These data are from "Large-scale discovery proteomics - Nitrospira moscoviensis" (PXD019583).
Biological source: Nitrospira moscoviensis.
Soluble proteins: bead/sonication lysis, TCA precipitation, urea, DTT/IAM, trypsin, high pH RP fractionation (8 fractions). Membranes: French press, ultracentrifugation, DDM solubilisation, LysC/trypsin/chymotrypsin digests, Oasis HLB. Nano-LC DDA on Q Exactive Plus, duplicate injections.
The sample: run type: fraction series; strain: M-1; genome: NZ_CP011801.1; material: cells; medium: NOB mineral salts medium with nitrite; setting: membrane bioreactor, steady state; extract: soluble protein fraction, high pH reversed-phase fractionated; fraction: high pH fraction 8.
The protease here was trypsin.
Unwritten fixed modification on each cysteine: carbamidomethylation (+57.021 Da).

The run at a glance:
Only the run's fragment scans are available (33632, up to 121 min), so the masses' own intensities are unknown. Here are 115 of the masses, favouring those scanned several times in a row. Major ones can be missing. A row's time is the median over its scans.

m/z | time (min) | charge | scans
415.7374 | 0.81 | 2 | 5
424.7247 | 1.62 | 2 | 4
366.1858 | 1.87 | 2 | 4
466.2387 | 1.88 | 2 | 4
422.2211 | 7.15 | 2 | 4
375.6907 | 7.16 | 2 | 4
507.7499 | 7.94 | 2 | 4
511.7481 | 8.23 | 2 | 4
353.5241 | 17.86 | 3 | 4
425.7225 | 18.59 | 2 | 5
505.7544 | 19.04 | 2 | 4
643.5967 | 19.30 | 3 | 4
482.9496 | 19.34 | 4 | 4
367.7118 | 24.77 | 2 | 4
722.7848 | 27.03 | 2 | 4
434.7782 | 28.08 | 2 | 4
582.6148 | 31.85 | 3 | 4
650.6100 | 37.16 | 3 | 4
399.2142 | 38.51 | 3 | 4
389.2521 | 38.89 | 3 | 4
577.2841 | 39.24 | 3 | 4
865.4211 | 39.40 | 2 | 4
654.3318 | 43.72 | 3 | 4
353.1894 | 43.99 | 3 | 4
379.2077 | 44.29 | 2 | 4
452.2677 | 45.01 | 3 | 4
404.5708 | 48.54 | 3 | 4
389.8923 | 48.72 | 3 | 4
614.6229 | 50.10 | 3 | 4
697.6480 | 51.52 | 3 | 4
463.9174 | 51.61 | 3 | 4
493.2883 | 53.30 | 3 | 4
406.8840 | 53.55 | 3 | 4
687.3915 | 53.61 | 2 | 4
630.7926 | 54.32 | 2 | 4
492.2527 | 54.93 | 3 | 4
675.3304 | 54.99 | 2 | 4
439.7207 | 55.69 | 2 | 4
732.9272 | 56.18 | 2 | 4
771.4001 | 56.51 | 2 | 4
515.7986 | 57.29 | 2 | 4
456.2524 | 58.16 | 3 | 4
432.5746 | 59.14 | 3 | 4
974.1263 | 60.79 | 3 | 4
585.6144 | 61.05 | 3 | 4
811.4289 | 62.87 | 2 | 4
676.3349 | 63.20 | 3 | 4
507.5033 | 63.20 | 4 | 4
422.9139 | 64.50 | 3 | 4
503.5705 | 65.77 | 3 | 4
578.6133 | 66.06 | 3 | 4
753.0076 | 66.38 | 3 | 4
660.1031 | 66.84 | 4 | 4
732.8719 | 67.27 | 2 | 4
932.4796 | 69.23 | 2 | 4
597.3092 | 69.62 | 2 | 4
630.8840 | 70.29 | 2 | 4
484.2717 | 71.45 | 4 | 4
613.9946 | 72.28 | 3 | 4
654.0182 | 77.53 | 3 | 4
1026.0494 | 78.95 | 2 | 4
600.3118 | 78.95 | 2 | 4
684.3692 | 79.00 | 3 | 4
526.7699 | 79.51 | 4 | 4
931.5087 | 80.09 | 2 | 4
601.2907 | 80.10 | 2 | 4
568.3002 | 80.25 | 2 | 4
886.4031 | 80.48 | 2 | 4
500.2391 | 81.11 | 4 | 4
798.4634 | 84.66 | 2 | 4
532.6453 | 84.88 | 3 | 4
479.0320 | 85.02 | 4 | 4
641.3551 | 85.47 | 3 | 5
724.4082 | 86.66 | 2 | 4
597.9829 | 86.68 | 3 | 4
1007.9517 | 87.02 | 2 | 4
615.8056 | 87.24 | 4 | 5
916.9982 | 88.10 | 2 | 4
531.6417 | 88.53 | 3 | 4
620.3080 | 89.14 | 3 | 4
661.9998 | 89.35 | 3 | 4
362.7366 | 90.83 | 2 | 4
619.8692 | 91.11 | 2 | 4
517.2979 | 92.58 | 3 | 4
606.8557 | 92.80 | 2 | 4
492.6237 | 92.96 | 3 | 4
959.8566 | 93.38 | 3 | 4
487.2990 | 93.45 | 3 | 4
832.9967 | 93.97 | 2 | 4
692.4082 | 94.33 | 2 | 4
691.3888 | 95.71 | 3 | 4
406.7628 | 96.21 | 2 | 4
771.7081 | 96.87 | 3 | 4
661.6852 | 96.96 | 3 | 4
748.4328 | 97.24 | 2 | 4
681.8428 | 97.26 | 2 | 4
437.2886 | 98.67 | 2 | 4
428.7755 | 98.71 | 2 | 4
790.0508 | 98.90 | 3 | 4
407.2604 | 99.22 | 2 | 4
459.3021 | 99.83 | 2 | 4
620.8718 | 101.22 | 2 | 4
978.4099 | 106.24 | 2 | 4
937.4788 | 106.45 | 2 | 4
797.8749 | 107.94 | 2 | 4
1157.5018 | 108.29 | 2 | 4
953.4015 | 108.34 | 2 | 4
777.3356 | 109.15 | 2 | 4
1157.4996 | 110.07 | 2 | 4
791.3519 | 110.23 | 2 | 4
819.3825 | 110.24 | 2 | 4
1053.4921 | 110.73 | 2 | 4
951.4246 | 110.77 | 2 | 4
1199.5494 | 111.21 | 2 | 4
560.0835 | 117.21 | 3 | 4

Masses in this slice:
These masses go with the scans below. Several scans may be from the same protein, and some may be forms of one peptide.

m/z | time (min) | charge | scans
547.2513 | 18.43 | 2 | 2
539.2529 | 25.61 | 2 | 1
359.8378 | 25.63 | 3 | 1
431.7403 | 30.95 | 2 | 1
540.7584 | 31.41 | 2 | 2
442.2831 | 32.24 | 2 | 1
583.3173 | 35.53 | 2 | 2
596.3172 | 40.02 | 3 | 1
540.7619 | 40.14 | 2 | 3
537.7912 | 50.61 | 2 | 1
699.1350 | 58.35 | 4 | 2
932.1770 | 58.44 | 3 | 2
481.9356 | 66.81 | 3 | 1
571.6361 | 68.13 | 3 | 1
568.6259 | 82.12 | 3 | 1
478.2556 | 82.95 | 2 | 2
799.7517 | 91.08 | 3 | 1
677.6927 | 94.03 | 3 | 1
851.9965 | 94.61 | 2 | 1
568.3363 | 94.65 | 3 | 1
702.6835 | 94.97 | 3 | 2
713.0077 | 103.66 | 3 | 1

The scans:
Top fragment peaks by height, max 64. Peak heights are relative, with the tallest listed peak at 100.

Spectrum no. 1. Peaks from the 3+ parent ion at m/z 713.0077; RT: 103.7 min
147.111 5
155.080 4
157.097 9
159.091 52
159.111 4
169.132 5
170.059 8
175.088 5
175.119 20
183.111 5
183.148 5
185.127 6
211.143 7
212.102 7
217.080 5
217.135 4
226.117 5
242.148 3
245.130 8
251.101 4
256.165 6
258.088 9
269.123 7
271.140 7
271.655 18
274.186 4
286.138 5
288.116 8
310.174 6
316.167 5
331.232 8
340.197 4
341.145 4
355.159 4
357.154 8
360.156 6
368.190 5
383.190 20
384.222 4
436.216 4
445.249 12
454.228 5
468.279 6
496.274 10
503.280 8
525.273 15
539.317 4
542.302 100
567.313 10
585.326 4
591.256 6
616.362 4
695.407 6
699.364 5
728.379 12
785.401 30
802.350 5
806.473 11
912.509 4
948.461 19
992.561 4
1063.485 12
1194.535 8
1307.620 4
Proposed peptide: GVSEAALAMLMDYGWPGNVR
Conf.: 0.99
Peak labels:
542.30 → y5
159.09 → imm. W
785.40 → y7
175.12 → y1
948.46 → y8
271.66 → y5++
525.27 → y5-NH3
445.25 → y4
1063.49 → y9
728.38 → y6
157.10 → b2
288.12 → int(SEA)
1194.54 → y10
245.13 → int(ML)
271.14 → int(GNV)
269.12 → int(PGN)
256.17 → int(AAL)
360.16 → int(LMD)
185.13 → int(AL)
316.17 → int(LAM)
368.19 → int(PGNV)
217.08 → int(SE)
699.36 → b8
226.12 → b3-H2O
217.14 → int(ML-CO)
155.08 → int(PG)
1307.62 → y11
274.19 → y2
355.16 → b4-H2O

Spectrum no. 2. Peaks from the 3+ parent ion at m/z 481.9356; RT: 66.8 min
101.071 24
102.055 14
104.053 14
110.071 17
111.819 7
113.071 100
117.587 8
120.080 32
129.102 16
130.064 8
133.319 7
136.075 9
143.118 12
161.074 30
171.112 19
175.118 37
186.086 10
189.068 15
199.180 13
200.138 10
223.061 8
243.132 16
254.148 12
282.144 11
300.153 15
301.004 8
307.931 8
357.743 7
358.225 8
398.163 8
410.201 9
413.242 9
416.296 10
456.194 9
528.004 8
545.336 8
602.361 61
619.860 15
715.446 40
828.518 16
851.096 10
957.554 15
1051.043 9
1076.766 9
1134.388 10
Proposed peptide: GMQGLELLGEIKR
Conf.: 0.99
Peak labels:
602.36 → y5
715.45 → y6
175.12 → y1
161.07 → a2
101.07 → imm. Q
828.52 → y7
300.15 → int(GLE)
189.07 → b2
619.86 → y11-NH3++
957.55 → y8
102.06 → imm. E
104.05 → imm. M
282.14 → int(GLE-H2O)
200.14 → y3-NH3++
416.30 → y3
358.23 → y6++
545.34 → y4

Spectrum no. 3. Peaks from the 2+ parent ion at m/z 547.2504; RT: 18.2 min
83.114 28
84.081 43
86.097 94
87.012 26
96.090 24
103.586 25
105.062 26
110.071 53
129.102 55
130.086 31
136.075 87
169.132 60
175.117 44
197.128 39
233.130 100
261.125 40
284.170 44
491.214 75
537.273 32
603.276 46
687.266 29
Proposed peptide: M[Oxidation]LTEGFDHK
Conf.: 0.90
Peak labels:
233.13 → a2
86.10 → imm. L/I
491.21 → b4
129.10 → y1-H2O
110.07 → imm. H
284.17 → y2
84.08 → imm. K-NH3
261.13 → b2
197.13 → b2-CH4SO
130.09 → y1-NH3

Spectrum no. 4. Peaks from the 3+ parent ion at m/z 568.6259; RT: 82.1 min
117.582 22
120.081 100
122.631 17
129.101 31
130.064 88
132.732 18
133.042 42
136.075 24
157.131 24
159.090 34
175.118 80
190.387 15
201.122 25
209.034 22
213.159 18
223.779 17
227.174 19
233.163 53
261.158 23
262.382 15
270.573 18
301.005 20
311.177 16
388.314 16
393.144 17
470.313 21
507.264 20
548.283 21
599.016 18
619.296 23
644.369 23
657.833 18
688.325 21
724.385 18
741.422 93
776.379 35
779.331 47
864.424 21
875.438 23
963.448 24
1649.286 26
Proposed peptide: RWEFCLAPNELLR
Conf.: 0.90
Peak labels:
120.08 → imm. F
741.42 → y6
175.12 → y1
779.33 → b5
133.04 → imm. C(cam)
159.09 → imm. W
963.45 → b7
644.37 → y5
619.30 → b4

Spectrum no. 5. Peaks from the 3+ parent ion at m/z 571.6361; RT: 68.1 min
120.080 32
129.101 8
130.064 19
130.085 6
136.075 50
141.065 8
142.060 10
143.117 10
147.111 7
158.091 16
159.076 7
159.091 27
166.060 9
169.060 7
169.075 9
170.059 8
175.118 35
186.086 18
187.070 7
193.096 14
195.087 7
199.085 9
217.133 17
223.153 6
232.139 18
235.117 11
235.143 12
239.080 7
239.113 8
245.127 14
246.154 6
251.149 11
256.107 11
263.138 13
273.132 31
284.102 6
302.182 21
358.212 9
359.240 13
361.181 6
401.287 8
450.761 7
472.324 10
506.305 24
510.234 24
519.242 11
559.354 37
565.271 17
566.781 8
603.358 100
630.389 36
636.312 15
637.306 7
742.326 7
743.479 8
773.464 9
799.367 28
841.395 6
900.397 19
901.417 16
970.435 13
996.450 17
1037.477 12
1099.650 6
Proposed peptide: ANAYGHGAVEIASALIR
Conf.: 0.99
Peak labels:
136.08 → imm. Y
559.35 → y5
630.39 → y6
175.12 → y1
186.09 → b2
158.09 → a2
970.44 → b10
472.32 → y4
401.29 → y3
743.48 → y7
239.11 → b3-H2O
169.06 → b2-NH3
742.33 → b8
841.40 → b9
1099.65 → y11
Likely interfering peptide: GYPHGLQGEGIPFLAR (3+), giving y2 246.15, y3 359.24, y4 506.31, y5 603.36, y7 773.46, b10 996.45

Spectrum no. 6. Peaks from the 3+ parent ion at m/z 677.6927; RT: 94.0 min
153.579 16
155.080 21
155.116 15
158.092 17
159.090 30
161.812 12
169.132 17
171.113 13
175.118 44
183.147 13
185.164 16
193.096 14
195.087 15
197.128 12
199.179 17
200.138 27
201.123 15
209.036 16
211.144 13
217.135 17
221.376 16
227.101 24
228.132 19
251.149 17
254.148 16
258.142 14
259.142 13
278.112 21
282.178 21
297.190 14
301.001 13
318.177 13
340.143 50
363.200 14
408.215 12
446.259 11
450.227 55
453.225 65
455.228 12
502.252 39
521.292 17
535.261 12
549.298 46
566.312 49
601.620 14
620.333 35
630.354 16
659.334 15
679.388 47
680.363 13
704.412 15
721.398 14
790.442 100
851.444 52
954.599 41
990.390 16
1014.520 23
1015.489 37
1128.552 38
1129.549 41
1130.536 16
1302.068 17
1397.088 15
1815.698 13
Proposed peptide: AMHLIIDGYNLLGAVSSTR
Conf.: 0.99
Peak labels:
790.44 → y8
453.23 → b4
450.23 → y4
851.44 → b8
340.14 → b3
566.31 → b5
679.39 → b6
549.30 → y5
175.12 → y1
1129.55 → b10 isotope
1128.55 → b10
620.33 → y6
200.14 → int(NL-CO)
1014.52 → b9
278.11 → int(YN)
228.13 → int(NL)
251.15 → int(HL)
158.09 → y1-NH3
659.33 → y7-H2O
258.14 → int(AVS)
363.20 → y3
259.14 → y2-NH3
171.11 → int(LG)

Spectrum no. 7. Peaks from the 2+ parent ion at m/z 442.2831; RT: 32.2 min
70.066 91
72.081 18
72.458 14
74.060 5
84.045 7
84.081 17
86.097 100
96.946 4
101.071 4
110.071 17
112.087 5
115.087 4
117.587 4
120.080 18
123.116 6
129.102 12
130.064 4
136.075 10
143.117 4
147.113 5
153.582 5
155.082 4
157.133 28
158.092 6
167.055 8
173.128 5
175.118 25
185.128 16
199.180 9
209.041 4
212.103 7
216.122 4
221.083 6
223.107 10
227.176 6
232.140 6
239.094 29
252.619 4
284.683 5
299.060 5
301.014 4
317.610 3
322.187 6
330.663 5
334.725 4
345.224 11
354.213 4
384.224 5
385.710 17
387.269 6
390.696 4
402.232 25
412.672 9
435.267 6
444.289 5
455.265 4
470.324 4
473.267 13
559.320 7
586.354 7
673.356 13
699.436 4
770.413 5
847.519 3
Proposed peptide: ALIIAPGTK
Conf.: 0.99
Peak labels:
86.10 → imm. L/I
70.07 → imm. P
157.13 → a2
402.23 → y4
84.08 → imm. K-NH3
185.13 → b2
473.27 → y5
129.10 → y1-H2O
199.18 → int(LI-CO)
586.35 → y6
227.18 → int(LI)
384.22 → y4-H2O
74.06 → imm. T
147.11 → y1
155.08 → int(PG)
455.27 → y5-H2O
699.44 → y7

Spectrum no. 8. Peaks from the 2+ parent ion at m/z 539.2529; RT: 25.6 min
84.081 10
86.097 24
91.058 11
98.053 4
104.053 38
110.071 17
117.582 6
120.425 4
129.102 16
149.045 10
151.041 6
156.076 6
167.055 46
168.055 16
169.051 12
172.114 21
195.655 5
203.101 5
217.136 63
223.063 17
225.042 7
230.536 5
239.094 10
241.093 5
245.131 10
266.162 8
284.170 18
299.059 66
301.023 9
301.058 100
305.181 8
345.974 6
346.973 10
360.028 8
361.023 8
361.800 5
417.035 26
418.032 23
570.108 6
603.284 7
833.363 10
Proposed peptide: MLTEGFDHK
Conf.: 0.90
Peak labels:
217.14 → a2
104.05 → imm. M
86.10 → imm. L/I
284.17 → y2
110.07 → imm. H
129.10 → y1-H2O
245.13 → b2
833.36 → y7
84.08 → imm. K-NH3
266.16 → y2-H2O
603.28 → y5

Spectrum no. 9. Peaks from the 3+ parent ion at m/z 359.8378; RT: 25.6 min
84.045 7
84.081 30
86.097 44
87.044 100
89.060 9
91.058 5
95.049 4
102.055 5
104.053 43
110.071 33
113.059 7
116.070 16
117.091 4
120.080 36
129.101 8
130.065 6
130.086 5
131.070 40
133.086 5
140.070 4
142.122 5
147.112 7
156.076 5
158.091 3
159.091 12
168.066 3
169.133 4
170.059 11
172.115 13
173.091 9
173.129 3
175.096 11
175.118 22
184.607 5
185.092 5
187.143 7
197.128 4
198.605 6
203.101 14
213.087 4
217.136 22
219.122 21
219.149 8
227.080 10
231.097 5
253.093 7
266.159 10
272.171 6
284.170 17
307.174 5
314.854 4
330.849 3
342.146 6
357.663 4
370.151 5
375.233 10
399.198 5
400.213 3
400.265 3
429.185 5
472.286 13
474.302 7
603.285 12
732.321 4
Proposed peptide: MLTEGFDHK
Conf.: 0.99
Peak labels:
86.10 → imm. L/I
104.05 → imm. M
120.08 → imm. F
110.07 → imm. H
84.08 → imm. K-NH3
217.14 → a2
284.17 → y2
603.29 → y5
266.16 → y2-H2O
129.10 → y1-H2O
147.11 → y1
84.05 → imm. E-H2O
399.20 → y3
130.09 → y1-NH3
102.06 → imm. E
357.66 → y6-H2O++
732.32 → y6

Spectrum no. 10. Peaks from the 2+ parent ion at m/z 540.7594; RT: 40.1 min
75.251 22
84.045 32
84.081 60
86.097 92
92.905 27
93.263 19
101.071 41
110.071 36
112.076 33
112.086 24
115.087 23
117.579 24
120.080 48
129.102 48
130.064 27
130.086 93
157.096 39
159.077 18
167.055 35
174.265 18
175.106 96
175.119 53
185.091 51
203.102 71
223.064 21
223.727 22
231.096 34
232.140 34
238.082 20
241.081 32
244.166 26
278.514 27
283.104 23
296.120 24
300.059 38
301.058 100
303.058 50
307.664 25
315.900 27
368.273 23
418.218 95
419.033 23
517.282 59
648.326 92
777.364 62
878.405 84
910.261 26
Proposed peptide: TTTEMVWGR
Conf.: 0.99
Peak labels:
175.11 → a2
418.22 → y3
648.33 → y5
878.41 → y7
203.10 → b2
777.36 → y6
517.28 → y4
175.12 → y1
185.09 → b2-H2O
232.14 → y2
84.05 → imm. E-H2O
112.09 → imm. R-NH3

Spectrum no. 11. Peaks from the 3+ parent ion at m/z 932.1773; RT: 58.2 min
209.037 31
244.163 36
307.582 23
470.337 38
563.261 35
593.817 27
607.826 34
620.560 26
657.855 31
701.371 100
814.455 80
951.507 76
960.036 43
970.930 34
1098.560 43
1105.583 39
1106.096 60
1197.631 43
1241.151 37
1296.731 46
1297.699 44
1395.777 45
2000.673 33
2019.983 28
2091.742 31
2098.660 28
Proposed peptide: AIKPSSPGHPLNQAVVVFHLGGNVAQR isolated at M+1
Conf.: 0.90
Peak labels:
701.37 → y7
814.46 → y8
951.51 → y9
1296.73 → y12
1395.78 → y13
1098.56 → y10
1197.63 → y11
960.04 → y18++
1105.58 → y21++
1241.15 → y24++

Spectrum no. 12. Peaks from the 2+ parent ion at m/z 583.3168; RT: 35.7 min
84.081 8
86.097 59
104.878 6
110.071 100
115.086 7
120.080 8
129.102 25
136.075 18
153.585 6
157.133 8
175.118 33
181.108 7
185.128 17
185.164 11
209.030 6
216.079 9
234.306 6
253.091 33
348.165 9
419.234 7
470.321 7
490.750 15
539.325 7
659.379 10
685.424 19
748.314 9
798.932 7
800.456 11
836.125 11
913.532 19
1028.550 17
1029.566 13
Proposed peptide: HDLDVIVQAR
Conf.: 0.90
Peak labels:
110.07 → imm. H
86.10 → imm. L/I
175.12 → y1
253.09 → b2
685.42 → y6
913.53 → y8
1028.55 → y9
800.46 → y7
348.17 → b3-H2O

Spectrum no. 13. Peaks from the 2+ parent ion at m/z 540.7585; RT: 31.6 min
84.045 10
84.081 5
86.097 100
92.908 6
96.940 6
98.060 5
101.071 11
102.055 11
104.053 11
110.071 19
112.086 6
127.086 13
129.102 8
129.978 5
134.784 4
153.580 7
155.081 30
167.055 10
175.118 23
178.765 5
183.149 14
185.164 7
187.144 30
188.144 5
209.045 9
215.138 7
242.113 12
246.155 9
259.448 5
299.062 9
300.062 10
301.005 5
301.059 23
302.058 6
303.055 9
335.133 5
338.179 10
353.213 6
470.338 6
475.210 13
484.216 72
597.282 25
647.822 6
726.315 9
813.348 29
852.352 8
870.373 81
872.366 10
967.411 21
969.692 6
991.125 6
Proposed peptide: IPGSEMQYR
Conf.: 0.99
Peak labels:
86.10 → imm. L/I
870.37 → y7
484.22 → y8++
155.08 → int(PG)
813.35 → y6
597.28 → y4
175.12 → y1
967.41 → y8
183.15 → a2
475.21 → y8-H2O++
127.09 → int(PG-CO)
242.11 → int(PGS)
102.06 → imm. E
101.07 → imm. Q
104.05 → imm. M
338.18 → y2
84.05 → imm. E-H2O
726.32 → y5
852.35 → y7-H2O
112.09 → imm. R-NH3

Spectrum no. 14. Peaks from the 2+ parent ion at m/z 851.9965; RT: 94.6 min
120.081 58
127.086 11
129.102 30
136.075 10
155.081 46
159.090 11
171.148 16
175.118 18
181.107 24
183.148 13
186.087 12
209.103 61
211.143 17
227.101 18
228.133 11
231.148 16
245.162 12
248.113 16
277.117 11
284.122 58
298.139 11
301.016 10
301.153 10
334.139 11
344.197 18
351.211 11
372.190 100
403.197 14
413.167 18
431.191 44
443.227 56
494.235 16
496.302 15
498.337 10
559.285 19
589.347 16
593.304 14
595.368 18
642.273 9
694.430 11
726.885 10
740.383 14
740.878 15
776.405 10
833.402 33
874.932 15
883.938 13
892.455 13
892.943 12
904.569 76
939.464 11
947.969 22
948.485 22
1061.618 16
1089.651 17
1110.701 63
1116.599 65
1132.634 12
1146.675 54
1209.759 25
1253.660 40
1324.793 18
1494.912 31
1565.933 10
Proposed peptide: HAGIDVPIVVLGPLFR
Conf.: 0.90
Peak labels:
1110.70 → y10
209.10 → b2
120.08 → imm. F
1494.91 → y14
1209.76 → y11
181.11 → a2
1324.79 → y12
175.12 → y1
248.11 → b3-H2O
589.35 → y5
494.24 → b5
593.30 → b6
1565.93 → y15

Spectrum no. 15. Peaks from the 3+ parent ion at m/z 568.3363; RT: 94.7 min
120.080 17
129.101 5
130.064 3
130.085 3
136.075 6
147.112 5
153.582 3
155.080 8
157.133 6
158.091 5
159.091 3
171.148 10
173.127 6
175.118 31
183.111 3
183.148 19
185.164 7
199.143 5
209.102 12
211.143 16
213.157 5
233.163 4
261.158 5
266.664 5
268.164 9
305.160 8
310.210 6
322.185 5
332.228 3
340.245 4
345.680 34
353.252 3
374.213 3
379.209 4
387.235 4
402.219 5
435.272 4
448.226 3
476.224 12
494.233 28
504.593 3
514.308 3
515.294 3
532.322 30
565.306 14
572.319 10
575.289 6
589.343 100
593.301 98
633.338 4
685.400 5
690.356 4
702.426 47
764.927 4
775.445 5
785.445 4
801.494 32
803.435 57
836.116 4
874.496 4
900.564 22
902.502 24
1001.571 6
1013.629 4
The same neutral mass as scan 14, at another charge and at about the same time. Shared peaks include that scan's b2, b5, b6, y1 and y5.
Proposed peptide: HAGIDVPIVVLGPLFR
Conf.: 0.99
Peak labels:
589.34 → y5
593.30 → b6
803.44 → b8
702.43 → y6
345.68 → b7++
801.49 → y7
175.12 → y1
532.32 → y4
494.23 → b5
902.50 → b9
900.56 → y8
183.15 → int(PI-CO)
120.08 → imm. F
211.14 → int(PI)
565.31 → a6
209.10 → b2
476.22 → b5-H2O
572.32 → y5-NH3
171.15 → int(VV-CO)
268.16 → int(LGP)
305.16 → y2-NH3
155.08 → int(GP)
185.16 → int(IV-CO)
310.21 → int(VPI)
1001.57 → b10
575.29 → b6-H2O
266.66 → y4++
261.16 → int(LF)
158.09 → y1-NH3
322.19 → y2
199.14 → int(VV)
402.22 → b8++
685.40 → y6-NH3
213.16 → int(IV)
775.45 → a8
435.27 → y3
690.36 → b7
379.21 → b4
233.16 → int(LF-CO)
515.29 → y4-NH3
514.31 → y4-H2O

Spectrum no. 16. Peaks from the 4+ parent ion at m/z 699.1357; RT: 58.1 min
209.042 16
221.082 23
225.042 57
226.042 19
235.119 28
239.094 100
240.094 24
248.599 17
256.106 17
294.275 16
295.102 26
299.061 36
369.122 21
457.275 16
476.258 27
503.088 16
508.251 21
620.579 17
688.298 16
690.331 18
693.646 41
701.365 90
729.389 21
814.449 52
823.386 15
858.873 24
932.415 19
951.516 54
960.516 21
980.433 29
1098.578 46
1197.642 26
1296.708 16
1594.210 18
Proposed peptide: AIKPSSPGHPLNQAVVVFHLGGNVAQR
Conf.: 0.60
Runners-up: other (confidence 0.40)
Peak labels:
701.37 → y7
951.52 → y9
814.45 → y8
1098.58 → y10
476.26 → y9++
1197.64 → y11
1296.71 → y12

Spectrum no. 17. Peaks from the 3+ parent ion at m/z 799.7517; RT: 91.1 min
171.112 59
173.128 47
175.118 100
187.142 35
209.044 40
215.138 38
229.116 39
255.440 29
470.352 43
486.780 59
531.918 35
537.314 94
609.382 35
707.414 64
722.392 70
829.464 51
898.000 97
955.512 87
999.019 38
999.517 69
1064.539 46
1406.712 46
Proposed peptide: GIVMSDHTLGSIVDQSIAELRR
Conf.: 0.90
Peak labels:
175.12 → y1
898.00 → y16++
955.51 → y17++
722.39 → y13++
999.52 → y18++ isotope
171.11 → b2
486.78 → y8++
829.46 → y15++
1064.54 → y19++
999.02 → y18++
215.14 → int(TL)
187.14 → int(TL-CO)

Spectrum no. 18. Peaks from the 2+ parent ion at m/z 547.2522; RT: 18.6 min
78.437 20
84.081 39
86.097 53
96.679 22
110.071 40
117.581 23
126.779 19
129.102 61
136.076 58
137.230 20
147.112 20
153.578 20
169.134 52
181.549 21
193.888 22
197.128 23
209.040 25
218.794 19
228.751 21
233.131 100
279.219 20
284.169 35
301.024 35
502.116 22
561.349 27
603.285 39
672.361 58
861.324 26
Compared with scan 9, the neutral mass is about 16.00 Da heavier. Shared peaks include that scan's y1, y2 and y5.
Proposed peptide: M[Oxidation]LTEGFDHK
Conf.: 0.90
Peak labels:
233.13 → a2
129.10 → y1-H2O
86.10 → imm. L/I
110.07 → imm. H
603.29 → y5
84.08 → imm. K-NH3
284.17 → y2
197.13 → b2-CH4SO
147.11 → y1

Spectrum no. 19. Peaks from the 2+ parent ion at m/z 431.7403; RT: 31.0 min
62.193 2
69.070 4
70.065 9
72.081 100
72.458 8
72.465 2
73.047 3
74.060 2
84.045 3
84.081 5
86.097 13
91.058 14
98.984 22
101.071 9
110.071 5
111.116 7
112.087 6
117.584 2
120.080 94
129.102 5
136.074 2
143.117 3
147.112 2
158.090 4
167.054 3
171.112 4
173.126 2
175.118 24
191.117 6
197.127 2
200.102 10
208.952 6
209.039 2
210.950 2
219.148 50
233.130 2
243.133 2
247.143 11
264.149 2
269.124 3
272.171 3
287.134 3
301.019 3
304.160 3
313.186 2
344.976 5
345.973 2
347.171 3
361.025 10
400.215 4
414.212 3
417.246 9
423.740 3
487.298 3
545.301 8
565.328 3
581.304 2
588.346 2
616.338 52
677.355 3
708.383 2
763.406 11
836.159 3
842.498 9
Proposed peptide: VFAQLER
Conf.: 0.99
Peak labels:
72.08 → imm. V
120.08 → imm. F
616.34 → y5
219.15 → a2
175.12 → y1
86.10 → imm. L/I
763.41 → y6
247.14 → b2
200.10 → int(AQ)
417.25 → y3
101.07 → imm. Q
545.30 → y4
112.09 → imm. R-NH3
158.09 → y1-NH3
400.22 → y3-NH3
347.17 → int(FAQ)
287.13 → y2-NH3
304.16 → y2
84.05 → imm. E-H2O
243.13 → int(LE)
313.19 → int(AQL)
264.15 → y4-H2O++

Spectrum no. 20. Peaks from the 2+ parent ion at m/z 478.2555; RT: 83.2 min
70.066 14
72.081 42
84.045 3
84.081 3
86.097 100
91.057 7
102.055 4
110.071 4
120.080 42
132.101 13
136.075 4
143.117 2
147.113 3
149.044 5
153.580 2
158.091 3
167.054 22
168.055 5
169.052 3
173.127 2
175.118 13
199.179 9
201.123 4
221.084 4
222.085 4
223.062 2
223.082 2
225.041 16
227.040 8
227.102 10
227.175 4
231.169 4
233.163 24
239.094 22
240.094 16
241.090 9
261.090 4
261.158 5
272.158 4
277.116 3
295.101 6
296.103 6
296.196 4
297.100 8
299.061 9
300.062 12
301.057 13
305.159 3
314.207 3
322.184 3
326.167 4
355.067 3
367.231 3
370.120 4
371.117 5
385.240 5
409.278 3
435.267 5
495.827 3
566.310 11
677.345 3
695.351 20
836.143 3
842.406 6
Proposed peptide: LFEMLFR
Conf.: 0.99
Peak labels:
86.10 → imm. L/I
120.08 → imm. F
233.16 → a2
695.35 → y5
175.12 → y1
566.31 → y4
842.41 → y6
261.16 → b2
435.27 → y3
102.06 → imm. E
84.05 → imm. E-H2O
677.35 → y5-H2O
322.18 → y2
158.09 → y1-NH3
305.16 → y2-NH3

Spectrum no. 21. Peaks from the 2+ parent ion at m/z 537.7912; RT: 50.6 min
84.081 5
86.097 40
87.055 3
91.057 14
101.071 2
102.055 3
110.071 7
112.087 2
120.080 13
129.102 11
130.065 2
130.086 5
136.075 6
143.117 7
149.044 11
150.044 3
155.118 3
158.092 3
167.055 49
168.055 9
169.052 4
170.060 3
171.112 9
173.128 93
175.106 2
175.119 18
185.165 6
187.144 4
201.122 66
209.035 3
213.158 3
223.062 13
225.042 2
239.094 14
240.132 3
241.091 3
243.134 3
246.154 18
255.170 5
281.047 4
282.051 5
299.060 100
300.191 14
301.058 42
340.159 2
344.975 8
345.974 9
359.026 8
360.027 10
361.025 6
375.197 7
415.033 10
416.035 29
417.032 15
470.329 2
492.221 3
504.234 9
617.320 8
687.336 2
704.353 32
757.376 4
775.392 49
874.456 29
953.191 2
Proposed peptide: SLVASLEEAR
Conf.: 0.99
Peak labels:
173.13 → a2
201.12 → b2
775.39 → y7
86.10 → imm. L/I
704.35 → y6
874.46 → y8
246.15 → y2
175.12 → y1
300.19 → b3
171.11 → int(VA)
504.23 → y4
617.32 → y5
375.20 → y3
143.12 → int(VA-CO)
185.17 → int(LV-CO)
757.38 → y7-H2O
102.06 → imm. E
213.16 → int(LV)
158.09 → y1-NH3
243.13 → int(LE)
112.09 → imm. R-NH3
687.34 → y6-NH3

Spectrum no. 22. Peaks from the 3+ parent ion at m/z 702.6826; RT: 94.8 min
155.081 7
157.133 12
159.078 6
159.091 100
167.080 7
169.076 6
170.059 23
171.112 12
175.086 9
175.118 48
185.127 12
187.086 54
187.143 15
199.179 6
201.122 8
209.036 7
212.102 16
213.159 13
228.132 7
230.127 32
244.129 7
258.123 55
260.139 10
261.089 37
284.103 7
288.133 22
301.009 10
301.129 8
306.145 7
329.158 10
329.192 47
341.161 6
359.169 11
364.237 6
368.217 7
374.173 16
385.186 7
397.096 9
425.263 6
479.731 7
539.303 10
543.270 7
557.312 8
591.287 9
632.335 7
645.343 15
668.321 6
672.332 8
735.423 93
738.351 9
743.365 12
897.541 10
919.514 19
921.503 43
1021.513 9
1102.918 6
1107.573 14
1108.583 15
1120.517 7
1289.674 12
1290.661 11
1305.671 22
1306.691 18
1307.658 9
Proposed peptide: AWAATWNPTWWPVNIHR
Conf.: 0.98
Peak labels:
159.09 → imm. W
735.42 → y6
258.12 → b2
175.12 → y1
921.50 → y7
230.13 → a2
1305.67 → y10
288.13 → int(TW)
212.10 → int(NP)
1108.58 → y8 isotope
1107.57 → y8
359.17 → int(ATW)
329.16 → b3
260.14 → int(TW-CO)
539.30 → y4
301.13 → int(WN)
368.22 → y6++
385.19 → int(PTW)
244.13 → int(AAT)
228.13 → int(NI)
425.26 → y3
668.32 → int(PTWWP)
341.16 → int(ATW-H2O)

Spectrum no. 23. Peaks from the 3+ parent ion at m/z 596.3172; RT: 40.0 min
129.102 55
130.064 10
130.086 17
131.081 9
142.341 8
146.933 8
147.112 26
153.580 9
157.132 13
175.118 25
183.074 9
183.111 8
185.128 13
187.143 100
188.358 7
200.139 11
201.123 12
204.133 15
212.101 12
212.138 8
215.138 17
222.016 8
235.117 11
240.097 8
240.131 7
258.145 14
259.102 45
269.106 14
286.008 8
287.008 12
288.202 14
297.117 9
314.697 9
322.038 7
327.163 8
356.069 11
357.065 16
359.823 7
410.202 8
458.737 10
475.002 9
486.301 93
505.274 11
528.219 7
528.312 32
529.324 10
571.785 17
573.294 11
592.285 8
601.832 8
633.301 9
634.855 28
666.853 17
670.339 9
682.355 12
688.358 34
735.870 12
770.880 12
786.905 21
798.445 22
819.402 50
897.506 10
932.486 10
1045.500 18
Proposed peptide: TLDLERPAPHEPNLGK
Conf.: 0.85
Runners-up: other (confidence 0.15)
Peak labels:
187.14 → a2
129.10 → y1-H2O
528.31 → y5
147.11 → y1
786.91 → y14++
130.09 → y1-NH3
215.14 → b2
204.13 → y2
735.87 → b13++

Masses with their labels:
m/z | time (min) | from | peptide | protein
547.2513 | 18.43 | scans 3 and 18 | M[Oxidation]LTEGFDHK | Putative helicase (A0A0K2GGT4)
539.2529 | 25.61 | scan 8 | MLTEGFDHK | Putative helicase (A0A0K2GGT4)
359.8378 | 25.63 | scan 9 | MLTEGFDHK | Putative helicase (A0A0K2GGT4)
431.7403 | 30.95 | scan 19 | VFAQLER | Putative helicase (A0A0K2GGT4)
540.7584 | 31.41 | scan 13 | IPGSEMQYR | Uncharacterized protein (A0A0K2G889)
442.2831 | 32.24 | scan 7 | ALIIAPGTK | Putative helicase (A0A0K2GGT4)
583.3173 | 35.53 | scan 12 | HDLDVIVQAR | Putative helicase (A0A0K2GGT4)
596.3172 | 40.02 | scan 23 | TLDLERPAPHEPNLGK | 7,8-dihydroneopterin aldolase (A0A0K2GA86)
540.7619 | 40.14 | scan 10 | TTTEMVWGR | Uncharacterized protein (A0A0K2G889)
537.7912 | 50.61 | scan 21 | SLVASLEEAR | Uncharacterized protein (A0A0K2G889)
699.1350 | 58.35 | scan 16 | AIKPSSPGHPLNQAVVVFHLGGNVAQR (uncertain) | Putative helicase (A0A0K2GGT4), if the peptide is right
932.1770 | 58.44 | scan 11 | AIKPSSPGHPLNQAVVVFHLGGNVAQR isolated at M+1 | Putative helicase (A0A0K2GGT4)
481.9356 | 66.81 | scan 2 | GMQGLELLGEIKR | zraR
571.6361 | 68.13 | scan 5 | ANAYGHGAVEIASALIR | alr
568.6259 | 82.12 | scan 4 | RWEFCLAPNELLR | 7,8-dihydroneopterin aldolase (A0A0K2GA86)
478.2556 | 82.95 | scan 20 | LFEMLFR | 7,8-dihydroneopterin aldolase (A0A0K2GA86)
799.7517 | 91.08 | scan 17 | GIVMSDHTLGSIVDQSIAELRR | Putative helicase (A0A0K2GGT4)
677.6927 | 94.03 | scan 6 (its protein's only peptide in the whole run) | AMHLIIDGYNLLGAVSSTR | NYN domain-containing protein (A0A0K2GFW7) (rests on one peptide)
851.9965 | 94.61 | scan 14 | HAGIDVPIVVLGPLFR | alr
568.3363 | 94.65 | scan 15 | HAGIDVPIVVLGPLFR | alr
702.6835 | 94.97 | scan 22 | AWAATWNPTWWPVNIHR | Uncharacterized protein (A0A0K2G889)
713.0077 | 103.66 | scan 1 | GVSEAALAMLMDYGWPGNVR | zraR

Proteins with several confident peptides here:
- Scans 1 and 2: 2 peptides of Transcriptional regulatory protein ZraR (zraR, A0A0K2GHG5). These scans cover residues 63-75 and 347-366 of its 459 residues.
- Scans 3, 7, 8, 9, 11, 12, 17, 18 and 19: 6 peptides of Putative helicase (NITMOv2_3787, A0A0K2GGT4). These scans cover residues 65-73, 254-275, 326-351 and 378-404 of its 593 residues. Scan 16 may belong here too.
- Scans 4, 20 and 23: 3 peptides of 7,8-dihydroneopterin aldolase (NITMOv2_1436, A0A0K2GA86). These scans cover residues 80-86, 197-212 and 260-272 of its 310 residues.
- Scans 5, 14 and 15: 2 peptides of Alanine racemase (alr, A0A0K2GBC5). These scans cover residues 42-58 and 77-92 of its 386 residues.
- Scans 10, 13, 21 and 22: 4 peptides of Uncharacterized protein (NITMOv2_0737, A0A0K2G889). These scans cover residues 215-231, 338-346, 368-377 and 491-499 of its 611 residues.